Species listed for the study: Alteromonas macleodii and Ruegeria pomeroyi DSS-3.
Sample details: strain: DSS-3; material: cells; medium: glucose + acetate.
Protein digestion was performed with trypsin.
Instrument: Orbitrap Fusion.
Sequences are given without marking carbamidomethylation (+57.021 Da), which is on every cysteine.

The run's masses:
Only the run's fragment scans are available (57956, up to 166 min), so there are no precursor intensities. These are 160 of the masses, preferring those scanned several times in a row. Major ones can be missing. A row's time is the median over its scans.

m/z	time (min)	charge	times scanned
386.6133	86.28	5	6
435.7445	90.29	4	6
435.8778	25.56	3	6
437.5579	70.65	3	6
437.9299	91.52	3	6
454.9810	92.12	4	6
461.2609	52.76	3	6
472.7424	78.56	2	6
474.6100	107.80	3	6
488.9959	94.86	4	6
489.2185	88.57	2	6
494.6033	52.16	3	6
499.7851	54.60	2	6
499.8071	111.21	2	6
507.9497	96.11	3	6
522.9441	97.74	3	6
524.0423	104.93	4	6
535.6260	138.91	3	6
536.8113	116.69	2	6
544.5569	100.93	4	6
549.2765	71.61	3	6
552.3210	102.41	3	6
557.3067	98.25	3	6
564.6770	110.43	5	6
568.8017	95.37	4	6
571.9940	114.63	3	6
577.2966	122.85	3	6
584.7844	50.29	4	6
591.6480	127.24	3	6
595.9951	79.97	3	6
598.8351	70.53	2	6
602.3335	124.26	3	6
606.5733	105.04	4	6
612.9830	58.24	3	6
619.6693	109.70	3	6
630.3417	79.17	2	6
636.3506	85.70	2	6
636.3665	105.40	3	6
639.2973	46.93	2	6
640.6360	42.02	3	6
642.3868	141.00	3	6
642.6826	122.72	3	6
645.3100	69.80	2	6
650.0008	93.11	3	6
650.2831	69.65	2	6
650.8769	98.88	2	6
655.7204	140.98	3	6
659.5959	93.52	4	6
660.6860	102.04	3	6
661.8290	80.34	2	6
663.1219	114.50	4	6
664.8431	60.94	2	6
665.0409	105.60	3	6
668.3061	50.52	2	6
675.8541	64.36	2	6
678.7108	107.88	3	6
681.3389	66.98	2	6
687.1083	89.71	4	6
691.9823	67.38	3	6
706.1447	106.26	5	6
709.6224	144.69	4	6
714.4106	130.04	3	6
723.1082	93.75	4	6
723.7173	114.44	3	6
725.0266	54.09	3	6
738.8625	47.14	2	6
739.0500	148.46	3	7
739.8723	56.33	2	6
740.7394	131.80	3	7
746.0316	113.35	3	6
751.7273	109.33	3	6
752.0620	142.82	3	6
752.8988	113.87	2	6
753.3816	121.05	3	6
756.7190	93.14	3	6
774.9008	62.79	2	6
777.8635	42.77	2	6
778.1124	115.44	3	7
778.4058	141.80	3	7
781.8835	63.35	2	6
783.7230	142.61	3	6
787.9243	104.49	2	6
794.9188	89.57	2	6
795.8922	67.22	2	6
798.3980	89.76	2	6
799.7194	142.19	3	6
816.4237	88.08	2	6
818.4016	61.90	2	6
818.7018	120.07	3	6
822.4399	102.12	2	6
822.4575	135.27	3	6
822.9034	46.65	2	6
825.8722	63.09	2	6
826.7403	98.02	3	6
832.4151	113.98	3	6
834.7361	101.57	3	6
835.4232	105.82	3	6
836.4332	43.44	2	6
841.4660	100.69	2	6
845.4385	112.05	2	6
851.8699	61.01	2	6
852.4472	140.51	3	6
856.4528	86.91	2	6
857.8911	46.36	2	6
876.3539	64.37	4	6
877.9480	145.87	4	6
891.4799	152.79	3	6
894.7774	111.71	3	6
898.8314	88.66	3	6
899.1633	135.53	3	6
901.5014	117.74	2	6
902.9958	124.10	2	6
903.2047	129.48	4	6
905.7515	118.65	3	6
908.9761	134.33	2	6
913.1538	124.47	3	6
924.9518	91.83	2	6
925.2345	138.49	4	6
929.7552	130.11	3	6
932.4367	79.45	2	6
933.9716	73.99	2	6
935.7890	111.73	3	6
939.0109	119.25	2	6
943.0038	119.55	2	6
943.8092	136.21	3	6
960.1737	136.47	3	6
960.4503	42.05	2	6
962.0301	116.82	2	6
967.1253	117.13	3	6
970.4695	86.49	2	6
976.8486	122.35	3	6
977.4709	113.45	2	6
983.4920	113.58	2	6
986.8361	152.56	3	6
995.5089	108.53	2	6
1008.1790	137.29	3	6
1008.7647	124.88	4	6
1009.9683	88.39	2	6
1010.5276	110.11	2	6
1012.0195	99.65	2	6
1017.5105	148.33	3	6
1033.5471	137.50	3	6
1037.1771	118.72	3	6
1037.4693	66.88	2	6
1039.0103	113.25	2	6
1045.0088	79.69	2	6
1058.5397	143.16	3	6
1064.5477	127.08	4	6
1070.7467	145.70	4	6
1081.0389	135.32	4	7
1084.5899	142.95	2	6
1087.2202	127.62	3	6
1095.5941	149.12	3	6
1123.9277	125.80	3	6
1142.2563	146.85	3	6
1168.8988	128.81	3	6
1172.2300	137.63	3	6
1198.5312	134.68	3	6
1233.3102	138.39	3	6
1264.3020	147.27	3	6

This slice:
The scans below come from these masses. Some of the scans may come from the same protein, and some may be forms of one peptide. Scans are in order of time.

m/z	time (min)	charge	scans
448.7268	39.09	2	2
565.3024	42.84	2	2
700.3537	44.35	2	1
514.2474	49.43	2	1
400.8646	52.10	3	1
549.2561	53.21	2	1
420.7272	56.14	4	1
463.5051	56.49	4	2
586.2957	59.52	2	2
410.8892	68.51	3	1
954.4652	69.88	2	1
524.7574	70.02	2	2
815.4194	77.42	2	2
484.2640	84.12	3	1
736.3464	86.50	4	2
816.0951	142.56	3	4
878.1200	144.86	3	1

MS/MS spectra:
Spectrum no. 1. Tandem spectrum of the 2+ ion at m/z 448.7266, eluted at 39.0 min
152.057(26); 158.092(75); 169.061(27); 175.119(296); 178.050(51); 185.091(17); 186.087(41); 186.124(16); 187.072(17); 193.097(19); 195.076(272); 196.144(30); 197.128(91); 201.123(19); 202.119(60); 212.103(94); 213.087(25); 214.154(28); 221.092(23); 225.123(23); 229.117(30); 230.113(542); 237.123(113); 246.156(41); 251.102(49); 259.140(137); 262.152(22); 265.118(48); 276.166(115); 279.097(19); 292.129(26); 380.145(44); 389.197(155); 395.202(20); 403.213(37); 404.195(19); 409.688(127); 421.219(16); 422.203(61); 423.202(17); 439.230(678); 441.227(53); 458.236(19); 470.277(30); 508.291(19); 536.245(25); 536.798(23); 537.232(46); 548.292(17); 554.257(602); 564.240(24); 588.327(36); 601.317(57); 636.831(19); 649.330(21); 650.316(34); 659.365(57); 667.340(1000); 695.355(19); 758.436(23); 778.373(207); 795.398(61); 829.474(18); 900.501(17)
Best candidate: TQIDYTR [99%]
From: NADH-quinone oxidoreductase subunit I (nuoI, Q5LPS9)
Matched peaks:
158.092: y1-NH3
175.119: y1
201.123: int ID-CO
202.119: a2
212.103: b2-H2O
213.087: b2-NH3
229.117: int ID
230.113: b2
237.123: int YT-CO
251.102: int DY-CO
259.140: y2-NH3
265.118: int YT
276.166: y2
279.097: int DY
380.145: int DYT
389.197: y6-H2O++
421.219: y3-H2O
422.203: y3-NH3
439.230: y3
536.245: y4-H2O
537.232: y4-NH3
554.257: y4
649.330: y5-H2O
650.316: y5-NH3
667.340: y5
778.373: y6-NH3
795.398: y6

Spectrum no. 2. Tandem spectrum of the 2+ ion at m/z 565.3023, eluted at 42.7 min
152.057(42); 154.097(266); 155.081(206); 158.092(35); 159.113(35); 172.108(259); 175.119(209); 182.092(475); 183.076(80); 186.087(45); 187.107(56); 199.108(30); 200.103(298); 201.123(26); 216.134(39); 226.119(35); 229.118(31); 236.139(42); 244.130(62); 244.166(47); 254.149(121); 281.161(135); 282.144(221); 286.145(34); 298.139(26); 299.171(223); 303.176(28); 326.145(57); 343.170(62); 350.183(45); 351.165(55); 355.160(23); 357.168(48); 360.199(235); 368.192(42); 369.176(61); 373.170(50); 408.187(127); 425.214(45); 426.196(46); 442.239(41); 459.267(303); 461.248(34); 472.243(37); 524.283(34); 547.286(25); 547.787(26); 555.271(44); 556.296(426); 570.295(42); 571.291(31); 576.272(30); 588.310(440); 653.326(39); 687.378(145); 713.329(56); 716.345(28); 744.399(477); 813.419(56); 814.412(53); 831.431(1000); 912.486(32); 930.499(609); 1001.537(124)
Best candidate: QAVSGVEVGQR [99%]
From: TPR domain protein (SPO3093, Q5LNW0)
Matched peaks:
158.092: y1-NH3
159.113: int VS-CO
172.108: a2
175.119: y1
182.092: b2-H2O
183.076: b2-NH3
186.087: int GQ
187.107: int VS
200.103: b2
201.123: int VE-CO
226.119: int VSG-H2O
229.118: int VE
244.130: int VSG
281.161: b3-H2O
282.144: b3-NH3
286.145: y5-NH3++
299.171: b3
303.176: y2
343.170: y3-NH3
360.199: y3
368.192: b4-H2O
369.176: b4-NH3
373.170: int SGVE
425.214: b5-H2O
426.196: b5-NH3
442.239: y4-NH3
459.267: y4
524.283: b6-H2O
556.296: prec-H2O++
570.295: y5-H2O
588.310: y5
653.326: b7-H2O
687.378: y6
744.399: y7
813.419: y8-H2O
814.412: y8-NH3
831.431: y8
912.486: y9-H2O
930.499: y9
1001.537: y10

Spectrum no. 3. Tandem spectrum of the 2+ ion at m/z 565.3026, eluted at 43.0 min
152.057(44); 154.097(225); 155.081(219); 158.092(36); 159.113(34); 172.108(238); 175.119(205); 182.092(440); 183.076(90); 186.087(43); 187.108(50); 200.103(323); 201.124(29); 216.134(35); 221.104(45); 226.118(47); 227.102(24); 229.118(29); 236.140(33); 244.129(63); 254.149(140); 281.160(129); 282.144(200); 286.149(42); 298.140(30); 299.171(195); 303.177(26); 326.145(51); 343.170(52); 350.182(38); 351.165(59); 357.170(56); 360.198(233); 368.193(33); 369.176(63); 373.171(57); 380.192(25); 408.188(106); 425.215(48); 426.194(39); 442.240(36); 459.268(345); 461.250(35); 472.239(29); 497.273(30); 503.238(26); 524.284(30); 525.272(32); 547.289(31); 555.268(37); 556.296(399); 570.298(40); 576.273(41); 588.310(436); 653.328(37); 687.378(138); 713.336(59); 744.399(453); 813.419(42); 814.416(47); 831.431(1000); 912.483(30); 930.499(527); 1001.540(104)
Same precursor as scan 2 and at about the same time. Shared peaks include that scan's y3, y4, y5, y6, y7, y8, y9 and y10.
Best candidate: QAVSGVEVGQR [99%]
From: TPR domain protein (SPO3093, Q5LNW0)
Matched peaks:
158.092: y1-NH3
159.113: int VS-CO
172.108: a2
175.119: y1
182.092: b2-H2O
183.076: b2-NH3
186.087: int GQ
187.108: int VS
200.103: b2
201.124: int VE-CO
226.118: int VSG-H2O
229.118: int VE
244.129: int VSG
281.160: b3-H2O
282.144: b3-NH3
286.149: y2-NH3
299.171: b3
303.177: y2
343.170: y3-NH3
360.198: y3
368.193: b4-H2O
369.176: b4-NH3
373.171: int SGVE
425.215: b5-H2O
426.194: b5-NH3
442.240: y4-NH3
459.268: y4
524.284: b6-H2O
525.272: b6-NH3
556.296: prec-H2O++
570.298: y5-H2O
588.310: y5
653.328: b7-H2O
687.378: y6
744.399: y7
813.419: y8-H2O
831.431: y8
912.483: y9-H2O
930.499: y9
1001.540: y10

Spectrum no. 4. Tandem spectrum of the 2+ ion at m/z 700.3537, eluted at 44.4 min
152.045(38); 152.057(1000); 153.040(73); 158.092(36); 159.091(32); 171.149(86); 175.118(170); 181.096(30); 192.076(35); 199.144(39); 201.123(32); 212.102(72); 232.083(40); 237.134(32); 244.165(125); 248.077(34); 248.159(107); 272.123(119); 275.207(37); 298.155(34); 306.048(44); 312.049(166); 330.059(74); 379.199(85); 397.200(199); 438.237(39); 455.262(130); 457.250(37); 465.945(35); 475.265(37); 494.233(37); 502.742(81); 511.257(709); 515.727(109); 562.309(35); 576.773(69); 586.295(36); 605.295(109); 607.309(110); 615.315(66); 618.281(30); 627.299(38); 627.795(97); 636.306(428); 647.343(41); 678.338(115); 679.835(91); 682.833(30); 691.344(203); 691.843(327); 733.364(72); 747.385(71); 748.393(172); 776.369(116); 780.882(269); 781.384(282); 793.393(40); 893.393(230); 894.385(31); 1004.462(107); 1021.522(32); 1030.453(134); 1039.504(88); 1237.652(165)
Best candidate: RTTRYDIDMTK [99%]
From: NADH-quinone oxidoreductase subunit I (nuoI, Q5LPS9)
Matched peaks:
248.159: y2
379.199: y3
397.200: b6++
494.233: y4
502.742: b8-NH3++
511.257: b8++
576.773: b9++
607.309: y5
627.299: b10++
691.344: prec-H2O++
691.843: prec-NH3++
776.369: b6-NH3
793.393: b6
1004.462: b8-NH3

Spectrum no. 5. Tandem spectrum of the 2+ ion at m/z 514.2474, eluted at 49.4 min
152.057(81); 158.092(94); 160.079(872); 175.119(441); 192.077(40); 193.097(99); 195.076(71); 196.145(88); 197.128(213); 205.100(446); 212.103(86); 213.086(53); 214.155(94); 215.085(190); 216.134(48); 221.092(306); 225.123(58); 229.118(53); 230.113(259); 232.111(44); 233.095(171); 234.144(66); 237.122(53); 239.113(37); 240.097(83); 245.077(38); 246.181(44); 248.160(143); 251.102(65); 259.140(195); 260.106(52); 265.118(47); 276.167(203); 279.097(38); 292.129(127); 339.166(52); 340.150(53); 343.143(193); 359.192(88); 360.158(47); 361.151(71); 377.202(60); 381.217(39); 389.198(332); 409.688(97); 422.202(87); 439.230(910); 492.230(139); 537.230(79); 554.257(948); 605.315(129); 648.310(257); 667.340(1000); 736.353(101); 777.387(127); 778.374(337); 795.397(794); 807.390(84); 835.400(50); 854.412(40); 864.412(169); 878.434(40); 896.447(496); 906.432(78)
Relative to scan 1, the neutral mass is about 131.04 Da heavier. Shared peaks include scan 1's y1, y2, y3, y4, y5 and y6. Moved by the same mass: scan 1's b2 to 361.151 (b3 here).
Best candidate: MTQIDYTR [99%]
From: NADH-quinone oxidoreductase subunit I (nuoI, Q5LPS9)
Matched peaks:
158.092: y1-NH3
175.119: y1
205.100: a2
212.103: int TQ-H2O
215.085: b2-H2O
229.118: int ID
230.113: int TQ
233.095: b2
237.122: int YT-CO
251.102: int DY-CO
259.140: y2-NH3
265.118: int YT
276.167: y2
279.097: int DY
343.143: b3-H2O
361.151: b3
389.198: y6-H2O++
422.202: y3-NH3
439.230: y3
537.230: y4-NH3
554.257: y4
667.340: y5
777.387: y6-H2O
778.374: y6-NH3
795.397: y6
878.434: y7-H2O
896.447: y7
Likely co-fragmented peptide: YGAMIDETK/2 at m/z 514.24, with b2 221.092, y2 248.160, b3 292.129, y3 377.202, y4 492.230, y5 605.315, y6 736.353, y7 807.390, y8 864.412

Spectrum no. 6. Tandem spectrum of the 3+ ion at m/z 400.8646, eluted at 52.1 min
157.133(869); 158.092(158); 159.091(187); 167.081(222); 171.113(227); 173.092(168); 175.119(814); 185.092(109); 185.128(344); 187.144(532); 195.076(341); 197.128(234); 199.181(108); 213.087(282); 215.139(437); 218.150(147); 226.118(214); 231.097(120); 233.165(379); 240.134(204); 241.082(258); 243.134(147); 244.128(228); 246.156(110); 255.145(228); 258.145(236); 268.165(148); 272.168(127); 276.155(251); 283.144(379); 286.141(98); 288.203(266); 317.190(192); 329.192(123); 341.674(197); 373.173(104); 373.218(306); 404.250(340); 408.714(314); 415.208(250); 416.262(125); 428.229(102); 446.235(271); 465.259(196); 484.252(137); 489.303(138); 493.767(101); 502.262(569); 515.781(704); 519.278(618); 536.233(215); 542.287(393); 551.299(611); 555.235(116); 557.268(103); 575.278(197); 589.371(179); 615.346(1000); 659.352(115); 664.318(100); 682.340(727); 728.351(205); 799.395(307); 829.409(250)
Best candidate: EELFYDKEK [99%]
From: NADH-quinone oxidoreductase subunit I (nuoI, Q5LPS9)
Matched peaks:
231.097: a2
241.082: b2-H2O
258.145: y2-H2O
276.155: y2
341.674: y5++
404.250: y3
415.208: y6++
519.278: y4
682.340: y5
829.409: y6

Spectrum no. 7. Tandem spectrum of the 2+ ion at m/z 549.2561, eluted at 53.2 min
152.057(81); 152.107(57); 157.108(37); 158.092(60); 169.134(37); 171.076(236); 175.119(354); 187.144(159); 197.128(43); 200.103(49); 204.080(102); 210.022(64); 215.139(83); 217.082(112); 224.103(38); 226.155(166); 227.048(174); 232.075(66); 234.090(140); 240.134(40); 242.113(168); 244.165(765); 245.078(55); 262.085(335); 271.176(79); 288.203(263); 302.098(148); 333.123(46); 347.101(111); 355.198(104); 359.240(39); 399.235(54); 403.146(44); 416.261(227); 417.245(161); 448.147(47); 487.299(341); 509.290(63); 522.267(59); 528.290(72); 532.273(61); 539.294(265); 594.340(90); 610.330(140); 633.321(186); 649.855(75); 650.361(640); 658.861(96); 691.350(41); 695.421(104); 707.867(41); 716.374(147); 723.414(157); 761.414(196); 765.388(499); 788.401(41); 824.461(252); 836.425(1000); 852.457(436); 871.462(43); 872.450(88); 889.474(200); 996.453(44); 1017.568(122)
Best candidate: TCADYAGALR [99%]
From: LAO/AO transport system ATPase (SPO0973, Q5LUT0)
Matched peaks:
157.108: y1-H2O
158.092: y1-NH3
175.119: y1
200.103: int AGA
204.080: int CA-CO
232.075: int CA
234.090: a2
262.085: b2
271.176: y2-NH3
288.203: y2
333.123: b3
347.101: int CAD
359.240: y3
399.235: y4-NH3
416.261: y4
448.147: b4
487.299: y5
650.361: y6
765.388: y7
836.425: y8
996.453: y9
Likely co-fragmented peptide: LTDEGLKQKTDELR/3 at m/z 549.30, with b2 215.139, y3 417.245, y4 532.273, y5 633.321, y6 761.414, y7 889.474, y8 1017.568

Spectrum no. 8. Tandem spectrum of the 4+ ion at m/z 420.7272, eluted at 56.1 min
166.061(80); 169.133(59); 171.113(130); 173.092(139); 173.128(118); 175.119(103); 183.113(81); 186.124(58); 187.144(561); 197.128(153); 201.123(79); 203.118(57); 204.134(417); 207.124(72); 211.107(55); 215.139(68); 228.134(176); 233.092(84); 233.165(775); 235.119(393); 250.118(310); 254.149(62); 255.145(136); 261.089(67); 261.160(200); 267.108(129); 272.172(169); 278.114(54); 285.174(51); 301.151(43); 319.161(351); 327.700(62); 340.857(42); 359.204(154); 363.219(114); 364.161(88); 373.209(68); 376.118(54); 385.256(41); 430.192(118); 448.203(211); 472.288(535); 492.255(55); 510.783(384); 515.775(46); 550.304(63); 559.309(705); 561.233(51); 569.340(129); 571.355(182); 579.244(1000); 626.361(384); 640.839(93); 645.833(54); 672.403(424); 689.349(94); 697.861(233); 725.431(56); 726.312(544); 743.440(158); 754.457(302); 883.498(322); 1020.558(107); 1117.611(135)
Best candidate: ATINYPHEKGPLSPR [99%]
From: NADH-quinone oxidoreductase subunit I (nuoI, Q5LPS9)
Matched peaks:
173.092: b2
175.119: y1
228.134: y4-NH3++
255.145: y2-NH3
272.172: y2
285.174: y5++
340.857: y9+++
359.204: y3
364.161: int PHE
373.209: y10+++
472.288: y4
492.255: int PHEK
510.783: y9++
550.304: y10-H2O++
559.309: y10++
569.340: y5
626.361: y6
640.839: y11++
689.349: y12-NH3++
697.861: y12++
754.457: y7
883.498: y8
1020.558: y9
1117.611: y10
Likely co-fragmented peptide: LFMEDGK/2 at m/z 420.20, with y2 204.134, b2 261.160, y3 319.161, y4 448.203, y5 579.244, y6 726.312

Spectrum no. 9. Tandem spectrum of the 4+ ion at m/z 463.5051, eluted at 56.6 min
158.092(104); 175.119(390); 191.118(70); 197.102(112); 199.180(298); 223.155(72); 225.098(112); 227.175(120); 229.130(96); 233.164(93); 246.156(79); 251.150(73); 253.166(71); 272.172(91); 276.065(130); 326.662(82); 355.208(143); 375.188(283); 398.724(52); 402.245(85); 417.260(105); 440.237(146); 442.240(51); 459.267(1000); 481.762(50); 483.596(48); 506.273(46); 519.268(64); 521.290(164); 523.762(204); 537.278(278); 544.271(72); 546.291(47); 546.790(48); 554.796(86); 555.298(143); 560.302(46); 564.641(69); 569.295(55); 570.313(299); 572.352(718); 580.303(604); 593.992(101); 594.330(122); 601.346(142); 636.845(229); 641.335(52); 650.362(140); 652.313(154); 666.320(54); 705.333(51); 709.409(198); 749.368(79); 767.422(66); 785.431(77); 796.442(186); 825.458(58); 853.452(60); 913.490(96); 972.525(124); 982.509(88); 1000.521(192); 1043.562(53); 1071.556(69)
Best candidate: AAFIRPSPSQSHLGGVAR [99%]
From: LAO/AO transport system ATPase (SPO0973, Q5LUT0)
Matched peaks:
158.092: y1-NH3
175.119: y1
197.102: int SH-CO
223.155: int HL-CO
225.098: int SH
229.130: y2-NH3
246.156: y2
251.150: int HL
355.208: y7++
398.724: y8++
402.245: y4
417.260: int FIR
442.240: y5-NH3
459.267: y5
483.596: y14+++
506.273: y10++
521.290: y15+++
554.796: y11++
570.313: y16+++
572.352: y6
593.992: y17+++
594.330: y17+++ M+1
709.409: y7
796.442: y8

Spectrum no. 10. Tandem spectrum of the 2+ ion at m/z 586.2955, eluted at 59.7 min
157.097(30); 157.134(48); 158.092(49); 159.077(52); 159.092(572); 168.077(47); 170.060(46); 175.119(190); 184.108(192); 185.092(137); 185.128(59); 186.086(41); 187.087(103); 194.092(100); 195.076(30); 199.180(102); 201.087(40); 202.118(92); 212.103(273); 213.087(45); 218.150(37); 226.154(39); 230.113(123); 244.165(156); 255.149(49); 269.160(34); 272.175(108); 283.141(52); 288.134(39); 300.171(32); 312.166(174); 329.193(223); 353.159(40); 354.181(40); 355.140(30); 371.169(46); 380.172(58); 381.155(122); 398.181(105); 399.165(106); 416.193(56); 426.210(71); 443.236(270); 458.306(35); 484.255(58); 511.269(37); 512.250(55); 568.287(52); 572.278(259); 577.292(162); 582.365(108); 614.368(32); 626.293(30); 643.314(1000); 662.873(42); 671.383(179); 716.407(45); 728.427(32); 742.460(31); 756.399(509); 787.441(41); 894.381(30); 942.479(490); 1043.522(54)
Best candidate: QTWIAENPGR [99%]
From: DUF985 domain-containing protein (SPO2479, Q5LQL0)
Matched peaks:
157.134: int IA-CO
158.092: y1-NH3
159.092: W immonium
175.119: y1
185.128: int IA
201.087: int AE
202.118: a2
212.103: b2-H2O
213.087: b2-NH3
230.113: b2
272.175: int WI-CO
288.134: int TW
300.171: int WI
312.166: y3-NH3
329.193: y3
398.181: b3-H2O
399.165: b3-NH3
416.193: b3
426.210: y4-NH3
443.236: y4
511.269: b4-H2O
512.250: b4-NH3
572.278: y5
577.292: prec-H2O++
626.293: y6-NH3
643.314: y6
756.399: y7
942.479: y8
1043.522: y9

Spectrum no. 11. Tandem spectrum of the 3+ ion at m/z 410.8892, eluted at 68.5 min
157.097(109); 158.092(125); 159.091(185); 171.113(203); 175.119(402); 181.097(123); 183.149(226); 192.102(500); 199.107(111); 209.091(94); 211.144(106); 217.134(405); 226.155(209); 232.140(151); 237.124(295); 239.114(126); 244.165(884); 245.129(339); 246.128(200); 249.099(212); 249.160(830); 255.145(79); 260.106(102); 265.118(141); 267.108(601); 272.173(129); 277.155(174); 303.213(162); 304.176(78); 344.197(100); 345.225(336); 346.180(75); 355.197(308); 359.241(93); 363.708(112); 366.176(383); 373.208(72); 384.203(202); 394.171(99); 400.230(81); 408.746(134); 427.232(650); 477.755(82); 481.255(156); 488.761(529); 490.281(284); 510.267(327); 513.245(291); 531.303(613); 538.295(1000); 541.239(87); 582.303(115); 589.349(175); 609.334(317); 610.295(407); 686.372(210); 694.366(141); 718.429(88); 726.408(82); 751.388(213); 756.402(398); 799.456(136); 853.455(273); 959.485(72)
Best candidate: LYTPFVHEPK [99%]
From: 7-cyano-7-deazaguanine synthase (queC, Q5LM13)
Matched peaks:
226.155: y2-H2O
244.165: y2
249.160: a2
277.155: b2
344.197: int PFV
355.197: y3-H2O
366.176: int VHE
373.208: y3
384.203: int FVH
427.232: y7++
477.755: y8++
481.255: int PFVH
510.267: y4
513.245: int FVHE
609.334: y5
610.295: int PFVHE
756.402: y6
853.455: y7
Likely co-fragmented peptide: AGYWLGR/2 at m/z 411.72, with y1 175.119, y2 232.140, y3 345.225, y4 531.303, y5 694.366, y6 751.388

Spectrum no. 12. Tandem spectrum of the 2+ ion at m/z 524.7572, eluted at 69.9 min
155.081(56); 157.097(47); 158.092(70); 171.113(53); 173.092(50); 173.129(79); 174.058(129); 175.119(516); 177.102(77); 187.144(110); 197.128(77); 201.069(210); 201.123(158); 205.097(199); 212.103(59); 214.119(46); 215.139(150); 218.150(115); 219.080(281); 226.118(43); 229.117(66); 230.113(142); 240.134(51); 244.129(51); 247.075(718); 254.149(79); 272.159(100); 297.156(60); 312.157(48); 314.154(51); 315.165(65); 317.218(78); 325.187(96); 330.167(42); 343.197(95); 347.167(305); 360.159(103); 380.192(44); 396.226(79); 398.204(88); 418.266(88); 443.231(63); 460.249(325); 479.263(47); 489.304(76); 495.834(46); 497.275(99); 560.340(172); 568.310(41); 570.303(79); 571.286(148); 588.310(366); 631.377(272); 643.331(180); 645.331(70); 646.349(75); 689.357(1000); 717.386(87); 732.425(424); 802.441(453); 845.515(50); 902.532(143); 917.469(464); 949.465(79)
Best candidate: MDITQLGDR [99%]
From: LAO/AO transport system ATPase (SPO0973, Q5LUT0)
Matched peaks:
158.092: y1-NH3
171.113: int LG
175.119: y1
187.144: int IT-CO
197.128: int IT-H2O
201.123: int DI-CO
212.103: int TQ-H2O
215.139: int IT
219.080: a2
229.117: int DI
230.113: int TQ
247.075: b2
312.157: int DIT-H2O
325.187: int ITQ-H2O
330.167: int DIT
343.197: int ITQ
347.167: y3
360.159: b3
460.249: y4
570.303: y5-H2O
571.286: y5-NH3
588.310: y5
689.357: y6
802.441: y7
917.469: y8

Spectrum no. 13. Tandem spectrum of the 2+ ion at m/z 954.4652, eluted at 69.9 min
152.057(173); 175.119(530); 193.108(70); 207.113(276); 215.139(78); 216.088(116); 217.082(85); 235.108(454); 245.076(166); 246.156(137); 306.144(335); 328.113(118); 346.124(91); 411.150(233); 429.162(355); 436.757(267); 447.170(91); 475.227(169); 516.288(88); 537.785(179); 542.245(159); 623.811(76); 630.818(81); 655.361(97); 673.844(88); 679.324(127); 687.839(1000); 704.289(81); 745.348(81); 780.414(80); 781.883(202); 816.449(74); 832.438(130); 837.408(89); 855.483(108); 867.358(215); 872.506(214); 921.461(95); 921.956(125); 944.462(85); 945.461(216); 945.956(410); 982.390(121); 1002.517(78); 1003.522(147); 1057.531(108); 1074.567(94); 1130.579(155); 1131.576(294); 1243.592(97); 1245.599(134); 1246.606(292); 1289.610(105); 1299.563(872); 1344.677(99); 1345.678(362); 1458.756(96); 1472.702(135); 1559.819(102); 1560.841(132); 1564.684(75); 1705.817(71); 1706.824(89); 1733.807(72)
Best candidate: AYALDNGESDSIRNNLR [99%]
From: TPR domain protein (SPO3093, Q5LNW0)
Matched peaks:
175.119: y1
207.113: a2
217.082: int ES
235.108: b2
306.144: b3
516.288: y4
537.785: y9++
630.818: y11++
655.361: y5-NH3
679.324: y12-NH3++
687.839: y12++
745.348: y13++
837.408: y15++
855.483: y7-NH3
872.506: y7
945.461: prec-H2O++
945.956: prec-NH3++
1057.531: y9-NH3
1074.567: y9
1243.592: y11-NH3
1705.817: a16
1706.824: a16 M+1
1733.807: b16

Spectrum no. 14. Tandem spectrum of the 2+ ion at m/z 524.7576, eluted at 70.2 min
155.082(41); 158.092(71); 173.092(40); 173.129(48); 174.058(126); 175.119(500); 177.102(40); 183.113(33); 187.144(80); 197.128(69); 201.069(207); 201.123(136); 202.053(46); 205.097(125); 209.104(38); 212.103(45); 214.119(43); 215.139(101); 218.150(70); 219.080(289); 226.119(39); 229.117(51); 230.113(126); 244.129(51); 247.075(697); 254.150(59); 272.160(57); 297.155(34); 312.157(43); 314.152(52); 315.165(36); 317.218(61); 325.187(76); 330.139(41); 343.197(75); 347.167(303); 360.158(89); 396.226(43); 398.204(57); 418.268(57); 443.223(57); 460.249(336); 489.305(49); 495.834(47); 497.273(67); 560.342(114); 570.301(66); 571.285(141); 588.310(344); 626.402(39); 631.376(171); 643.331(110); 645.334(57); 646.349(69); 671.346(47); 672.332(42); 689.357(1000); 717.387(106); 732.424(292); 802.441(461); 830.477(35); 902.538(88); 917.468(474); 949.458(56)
The same precursor as scan 12 and at about the same time. Recurring here: that scan's b3, y1, y3, y4, y5, y6, y7 and y8.
Best candidate: MDITQLGDR [99%]
From: LAO/AO transport system ATPase (SPO0973, Q5LUT0)
Matched peaks:
158.092: y1-NH3
175.119: y1
187.144: int IT-CO
197.128: int IT-H2O
201.123: int DI-CO
212.103: int TQ-H2O
215.139: int IT
219.080: a2
229.117: int DI
230.113: int TQ
247.075: b2
325.187: int ITQ-H2O
330.139: y3-NH3
343.197: int ITQ
347.167: y3
360.158: b3
443.223: y4-NH3
460.249: y4
570.301: y5-H2O
571.285: y5-NH3
588.310: y5
671.346: y6-H2O
672.332: y6-NH3
689.357: y6
802.441: y7
917.468: y8

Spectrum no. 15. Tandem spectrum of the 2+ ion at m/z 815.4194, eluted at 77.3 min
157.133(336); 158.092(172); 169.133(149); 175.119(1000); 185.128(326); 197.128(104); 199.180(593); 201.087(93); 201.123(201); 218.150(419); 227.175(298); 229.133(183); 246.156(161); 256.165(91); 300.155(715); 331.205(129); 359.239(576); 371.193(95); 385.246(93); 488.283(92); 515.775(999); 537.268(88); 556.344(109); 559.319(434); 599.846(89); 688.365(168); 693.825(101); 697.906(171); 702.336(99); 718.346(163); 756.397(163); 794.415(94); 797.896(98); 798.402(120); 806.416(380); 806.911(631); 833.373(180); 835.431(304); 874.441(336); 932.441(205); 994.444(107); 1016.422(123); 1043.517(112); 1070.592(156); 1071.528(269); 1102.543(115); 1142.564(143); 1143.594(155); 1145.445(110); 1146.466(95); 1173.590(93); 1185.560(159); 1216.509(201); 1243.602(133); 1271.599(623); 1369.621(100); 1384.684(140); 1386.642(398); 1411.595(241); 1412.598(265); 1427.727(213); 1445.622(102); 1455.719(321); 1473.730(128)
Best candidate: LLSNGDRWEAEIAR [99%]
From: NADH-quinone oxidoreductase subunit I (nuoI, Q5LPS9)
Matched peaks:
157.133: int IA-CO
158.092: y1-NH3
175.119: y1
185.128: int IA
199.180: a2
201.087: int EA
201.123: int LS
227.175: b2
246.156: y2
359.239: y3
488.283: y4
515.775: y8++
559.319: y5
688.365: y6
693.825: y12-NH3++
702.336: y12++
756.397: b7
806.416: prec-H2O++
806.911: prec-NH3++
874.441: y7
1071.528: b9
1142.564: b10
1185.560: y10-NH3
1243.602: a11
1271.599: b11
1384.684: b12
1386.642: y12-NH3
1427.727: a13
1455.719: b13

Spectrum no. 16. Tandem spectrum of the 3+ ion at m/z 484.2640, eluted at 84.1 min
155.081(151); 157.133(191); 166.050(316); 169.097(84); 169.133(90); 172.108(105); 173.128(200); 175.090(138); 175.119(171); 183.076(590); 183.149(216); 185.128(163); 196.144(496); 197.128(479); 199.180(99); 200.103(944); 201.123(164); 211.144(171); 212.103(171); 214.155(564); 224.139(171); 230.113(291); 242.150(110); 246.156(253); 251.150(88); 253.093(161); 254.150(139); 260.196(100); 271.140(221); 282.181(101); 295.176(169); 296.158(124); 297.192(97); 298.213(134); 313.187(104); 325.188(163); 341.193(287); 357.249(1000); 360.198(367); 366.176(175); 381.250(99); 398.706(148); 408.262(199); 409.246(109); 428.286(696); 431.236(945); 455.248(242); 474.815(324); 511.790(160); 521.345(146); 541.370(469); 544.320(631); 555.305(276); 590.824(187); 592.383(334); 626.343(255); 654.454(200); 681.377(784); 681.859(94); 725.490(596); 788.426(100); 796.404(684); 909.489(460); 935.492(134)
Best candidate: AQAASLLDHLAGAGR [99%]
From: LAO/AO transport system ATPase (SPO0973, Q5LUT0)
Matched peaks:
157.133: int LA-CO
172.108: a2
173.128: int SL-CO
175.119: y1
183.076: b2-NH3
185.128: int LA
200.103: b2
201.123: int SL
212.103: int AAS-H2O
230.113: int AAS
251.150: int HL
253.093: int DH
271.140: b3
341.193: y7++
360.198: y4
366.176: int LDH
398.706: y8++
431.236: y5
455.248: y9++
511.790: y10++
544.320: y6
555.305: y11++
590.824: y12++
626.343: y13++
681.377: y7
681.859: y14-NH3++
796.404: y8
909.489: y9
Likely co-fragmented peptide: QIALIAPIK/2 at m/z 483.82, with b2 242.150, y2 260.196, b3 313.187, y3 357.249, y4 428.286, y5 541.370, y6 654.454, y7 725.490

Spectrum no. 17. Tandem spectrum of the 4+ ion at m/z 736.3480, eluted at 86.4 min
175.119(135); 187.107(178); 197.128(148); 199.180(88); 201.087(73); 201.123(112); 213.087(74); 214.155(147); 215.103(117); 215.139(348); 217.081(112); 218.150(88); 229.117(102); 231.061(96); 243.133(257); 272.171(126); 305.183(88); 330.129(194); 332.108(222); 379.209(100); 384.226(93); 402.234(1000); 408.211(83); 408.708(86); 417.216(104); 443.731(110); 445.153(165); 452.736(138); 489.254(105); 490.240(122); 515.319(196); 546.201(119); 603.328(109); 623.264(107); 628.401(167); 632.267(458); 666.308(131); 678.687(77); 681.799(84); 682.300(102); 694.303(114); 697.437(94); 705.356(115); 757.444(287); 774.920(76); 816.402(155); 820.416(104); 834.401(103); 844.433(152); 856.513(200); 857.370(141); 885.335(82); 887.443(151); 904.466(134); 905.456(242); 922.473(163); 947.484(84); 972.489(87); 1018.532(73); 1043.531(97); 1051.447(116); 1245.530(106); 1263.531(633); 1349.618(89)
Best candidate: QIGAHLSGSALTDDVDVPDGHYAEDTMK [90%]
From: 7-cyano-7-deazaguanine synthase (queC, Q5LM13)
Matched peaks:
214.155: a2
330.129: int DDV
332.108: int TDD
379.209: int IGAH
417.216: b9-H2O++
445.153: int DDVD
452.736: b10-H2O++
489.254: b5-H2O
490.240: b5-NH3
603.328: b6-NH3
623.264: y5
632.267: y11++
681.799: y12++
682.300: y12++ M+1
694.303: y6
834.401: b9-NH3
857.370: y7
904.466: b10-H2O
905.456: b10-NH3
922.473: b10
1018.532: b11-NH3
1051.447: y9
1245.530: y11-H2O
1263.531: y11
1349.618: b14-NH3
Likely co-fragmented peptide: LEGGKGYLEDGTEVEIIPSAK/3 at m/z 735.71, with y2 218.150, b2 243.133, y3 305.183, y4 402.234, y5 515.319, y6 628.401, b7 705.356, y7 757.444, y8 856.513, b9 947.484

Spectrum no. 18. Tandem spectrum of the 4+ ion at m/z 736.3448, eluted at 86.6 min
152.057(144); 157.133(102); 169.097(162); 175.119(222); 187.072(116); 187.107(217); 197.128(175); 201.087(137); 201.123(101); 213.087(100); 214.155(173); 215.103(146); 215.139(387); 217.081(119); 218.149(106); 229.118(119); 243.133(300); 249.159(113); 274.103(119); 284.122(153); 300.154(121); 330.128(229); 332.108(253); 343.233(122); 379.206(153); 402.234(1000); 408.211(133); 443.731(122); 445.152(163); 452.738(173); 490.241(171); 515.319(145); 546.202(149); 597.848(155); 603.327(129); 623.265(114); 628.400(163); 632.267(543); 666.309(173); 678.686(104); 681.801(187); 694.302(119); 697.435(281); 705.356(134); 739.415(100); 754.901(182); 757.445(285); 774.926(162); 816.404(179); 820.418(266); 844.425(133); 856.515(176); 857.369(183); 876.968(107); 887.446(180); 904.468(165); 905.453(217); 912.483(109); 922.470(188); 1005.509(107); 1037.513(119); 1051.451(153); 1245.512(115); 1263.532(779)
Same precursor as scan 17 and at about the same time. Shared peaks include scan 17's b10, y5, y6, y7, y9, y11, y11++ and y12++.
Best candidate: QIGAHLSGSALTDDVDVPDGHYAEDTMK [90%]
From: 7-cyano-7-deazaguanine synthase (queC, Q5LM13)
Matched peaks:
214.155: a2
330.128: int DDV
332.108: int TDD
379.206: y3
445.152: int DDVD
452.738: b10-H2O++
490.241: b5-NH3
603.327: b6-NH3
623.265: y5
632.267: y11++
681.801: y12++
694.302: y6
857.369: y7
904.468: b10-H2O
905.453: b10-NH3
922.470: b10
1051.451: y9
1245.512: y11-H2O
1263.532: y11
Likely co-fragmented peptide: LEGGKGYLEDGTEVEIIPSAK/3 at m/z 735.71, with y2 218.149, b2 243.133, b3 300.154, y4 402.234, y5 515.319, y6 628.400, b7 705.356, y7 757.445, y8 856.515

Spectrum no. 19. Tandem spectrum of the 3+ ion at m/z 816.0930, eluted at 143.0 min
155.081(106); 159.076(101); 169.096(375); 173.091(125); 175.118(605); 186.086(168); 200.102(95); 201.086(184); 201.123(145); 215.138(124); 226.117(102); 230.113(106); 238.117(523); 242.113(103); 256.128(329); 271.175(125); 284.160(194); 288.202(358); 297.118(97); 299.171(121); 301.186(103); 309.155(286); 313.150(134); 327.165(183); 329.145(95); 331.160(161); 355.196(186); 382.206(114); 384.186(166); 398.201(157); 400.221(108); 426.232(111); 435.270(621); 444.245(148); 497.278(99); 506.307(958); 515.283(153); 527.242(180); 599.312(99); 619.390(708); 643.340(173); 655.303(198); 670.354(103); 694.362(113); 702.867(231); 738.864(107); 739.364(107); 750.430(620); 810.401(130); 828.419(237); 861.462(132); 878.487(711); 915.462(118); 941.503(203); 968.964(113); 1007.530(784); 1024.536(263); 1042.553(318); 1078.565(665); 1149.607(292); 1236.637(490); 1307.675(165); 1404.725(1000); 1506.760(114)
Best candidate: LSTAAAQGQLTPASAAEQMLAFLR [99%]
From: LAO/AO transport system ATPase (SPO0973, Q5LUT0)
Matched peaks:
155.081: int TA-H2O
159.076: int AS
169.096: int PA
173.091: int TA
175.118: y1
186.086: int QG
200.102: int AQ
201.086: int AE
201.123: b2
215.138: int LT
230.113: int ASA
238.117: int PAS-H2O
256.128: int PAS
271.175: y2-NH3
284.160: b3-H2O
288.202: y2
299.171: int GQL
327.165: int PASA
329.145: int AEQ
331.160: int STAA
355.196: b4-H2O
398.201: int PASAA
400.221: int GQLT
426.232: b5-H2O
435.270: y3
444.245: b5
506.307: y4
515.283: b6
527.242: int PASAAE
619.390: y5
643.340: b7
702.867: y13++
750.430: y6
810.401: b9-H2O
828.419: b9
861.462: y7-NH3
878.487: y7
941.503: b10
1007.530: y8
1024.536: b11-H2O
1042.553: b11
1078.565: y9
1149.607: y10
1236.637: y11
1307.675: y12
1404.725: y13

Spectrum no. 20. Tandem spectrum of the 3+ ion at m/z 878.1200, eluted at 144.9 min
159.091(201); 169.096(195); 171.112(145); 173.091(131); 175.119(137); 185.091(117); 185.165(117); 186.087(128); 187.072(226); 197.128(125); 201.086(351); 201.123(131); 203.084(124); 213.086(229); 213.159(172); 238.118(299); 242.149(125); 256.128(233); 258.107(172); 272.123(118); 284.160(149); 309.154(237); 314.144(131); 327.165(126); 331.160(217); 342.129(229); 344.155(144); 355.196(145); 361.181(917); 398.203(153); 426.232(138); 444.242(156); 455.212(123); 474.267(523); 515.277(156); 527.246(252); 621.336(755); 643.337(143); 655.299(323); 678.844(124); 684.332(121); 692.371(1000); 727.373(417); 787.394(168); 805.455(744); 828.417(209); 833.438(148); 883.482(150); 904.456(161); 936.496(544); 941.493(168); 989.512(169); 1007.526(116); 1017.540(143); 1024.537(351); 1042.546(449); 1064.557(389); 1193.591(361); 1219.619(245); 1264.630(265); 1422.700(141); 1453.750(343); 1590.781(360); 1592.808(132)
Compared with scan 19, this peptide measures about 186.08 Da heavier. The peaks in common include scan 19's b2, b5, b6, b7, b9, b10 and b11. Moved by the same mass: scan 19's y5 to 805.455 (y7 here), y6 to 936.496 (y8 here), y7 to 1064.557 (y9 here), y8 to 1193.591 (y10 here), y9 to 1264.630 (y11 here).
Best candidate: LSTAAAQGQLTPASAAEQMLAFLREG [99%]
From: LAO/AO transport system ATPase (SPO0973, Q5LUT0)
Matched peaks:
169.096: int PA
173.091: int TA
186.087: int QG
187.072: y2-H2O
201.086: int AE
201.123: b2
238.118: int PAS-H2O
242.149: int QL
256.128: int PAS
258.107: int EQ
272.123: int AAE
284.160: b3-H2O
314.144: int QGQ
327.165: int PASA
331.160: int STAA
344.155: y3-NH3
355.196: b4-H2O
361.181: y3
398.203: int PASAA
426.232: b5-H2O
444.242: b5
474.267: y4
515.277: b6
527.246: int PASAAE
621.336: y5
643.337: b7
692.371: y6
787.394: y15-NH3++
805.455: y7
828.417: b9
936.496: y8
941.493: b10
1024.537: b11-H2O
1042.546: b11
1064.557: y9
1193.591: y10
1264.630: y11
1422.700: y13
1590.781: y15

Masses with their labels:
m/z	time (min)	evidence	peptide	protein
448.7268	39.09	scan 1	TQIDYTR	nuoI
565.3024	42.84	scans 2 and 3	QAVSGVEVGQR	TPR domain protein (Q5LNW0)
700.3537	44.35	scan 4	RTTRYDIDMTK	nuoI
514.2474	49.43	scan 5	MTQIDYTR	nuoI
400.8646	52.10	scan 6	EELFYDKEK	nuoI
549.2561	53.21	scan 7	TCADYAGALR	LAO/AO transport system ATPase (Q5LUT0)
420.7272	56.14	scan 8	ATINYPHEKGPLSPR	nuoI
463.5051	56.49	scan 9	AAFIRPSPSQSHLGGVAR	LAO/AO transport system ATPase (Q5LUT0)
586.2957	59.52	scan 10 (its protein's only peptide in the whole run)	QTWIAENPGR	DUF985 domain-containing protein (Q5LQL0) (rests on one peptide)
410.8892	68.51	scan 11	LYTPFVHEPK	queC
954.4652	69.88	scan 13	AYALDNGESDSIRNNLR	TPR domain protein (Q5LNW0)
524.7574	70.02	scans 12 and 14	MDITQLGDR	LAO/AO transport system ATPase (Q5LUT0)
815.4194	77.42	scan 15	LLSNGDRWEAEIAR	nuoI
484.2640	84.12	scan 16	AQAASLLDHLAGAGR	LAO/AO transport system ATPase (Q5LUT0)
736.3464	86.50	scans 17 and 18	QIGAHLSGSALTDDVDVPDGHYAEDTMK	queC
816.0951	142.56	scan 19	LSTAAAQGQLTPASAAEQMLAFLR	LAO/AO transport system ATPase (Q5LUT0)
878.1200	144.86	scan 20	LSTAAAQGQLTPASAAEQMLAFLREG	LAO/AO transport system ATPase (Q5LUT0)

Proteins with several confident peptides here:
- Scans 1, 4, 5, 6, 8 and 15: 6 peptides of NADH-quinone oxidoreductase subunit I (nuoI, Q5LPS9). These scans cover residues 1-8, 34-48, 93-103 and 133-155 of its 164 residues.
- Scans 2, 3 and 13: 2 peptides of TPR domain protein (SPO3093, Q5LNW0). These scans cover residues 50-60 and 145-161 of its 196 residues.
- Scans 7, 9, 12, 14, 16, 19 and 20: 6 peptides of LAO/AO transport system ATPase (SPO0973, Q5LUT0). These scans cover residues 1-9, 34-48, 112-129, 209-218 and 300-325 of its 325 residues.
- Scans 11, 17 and 18: 2 peptides of 7-cyano-7-deazaguanine synthase (queC, Q5LM13). These scans cover residues 63-90 and 156-165 of its 230 residues.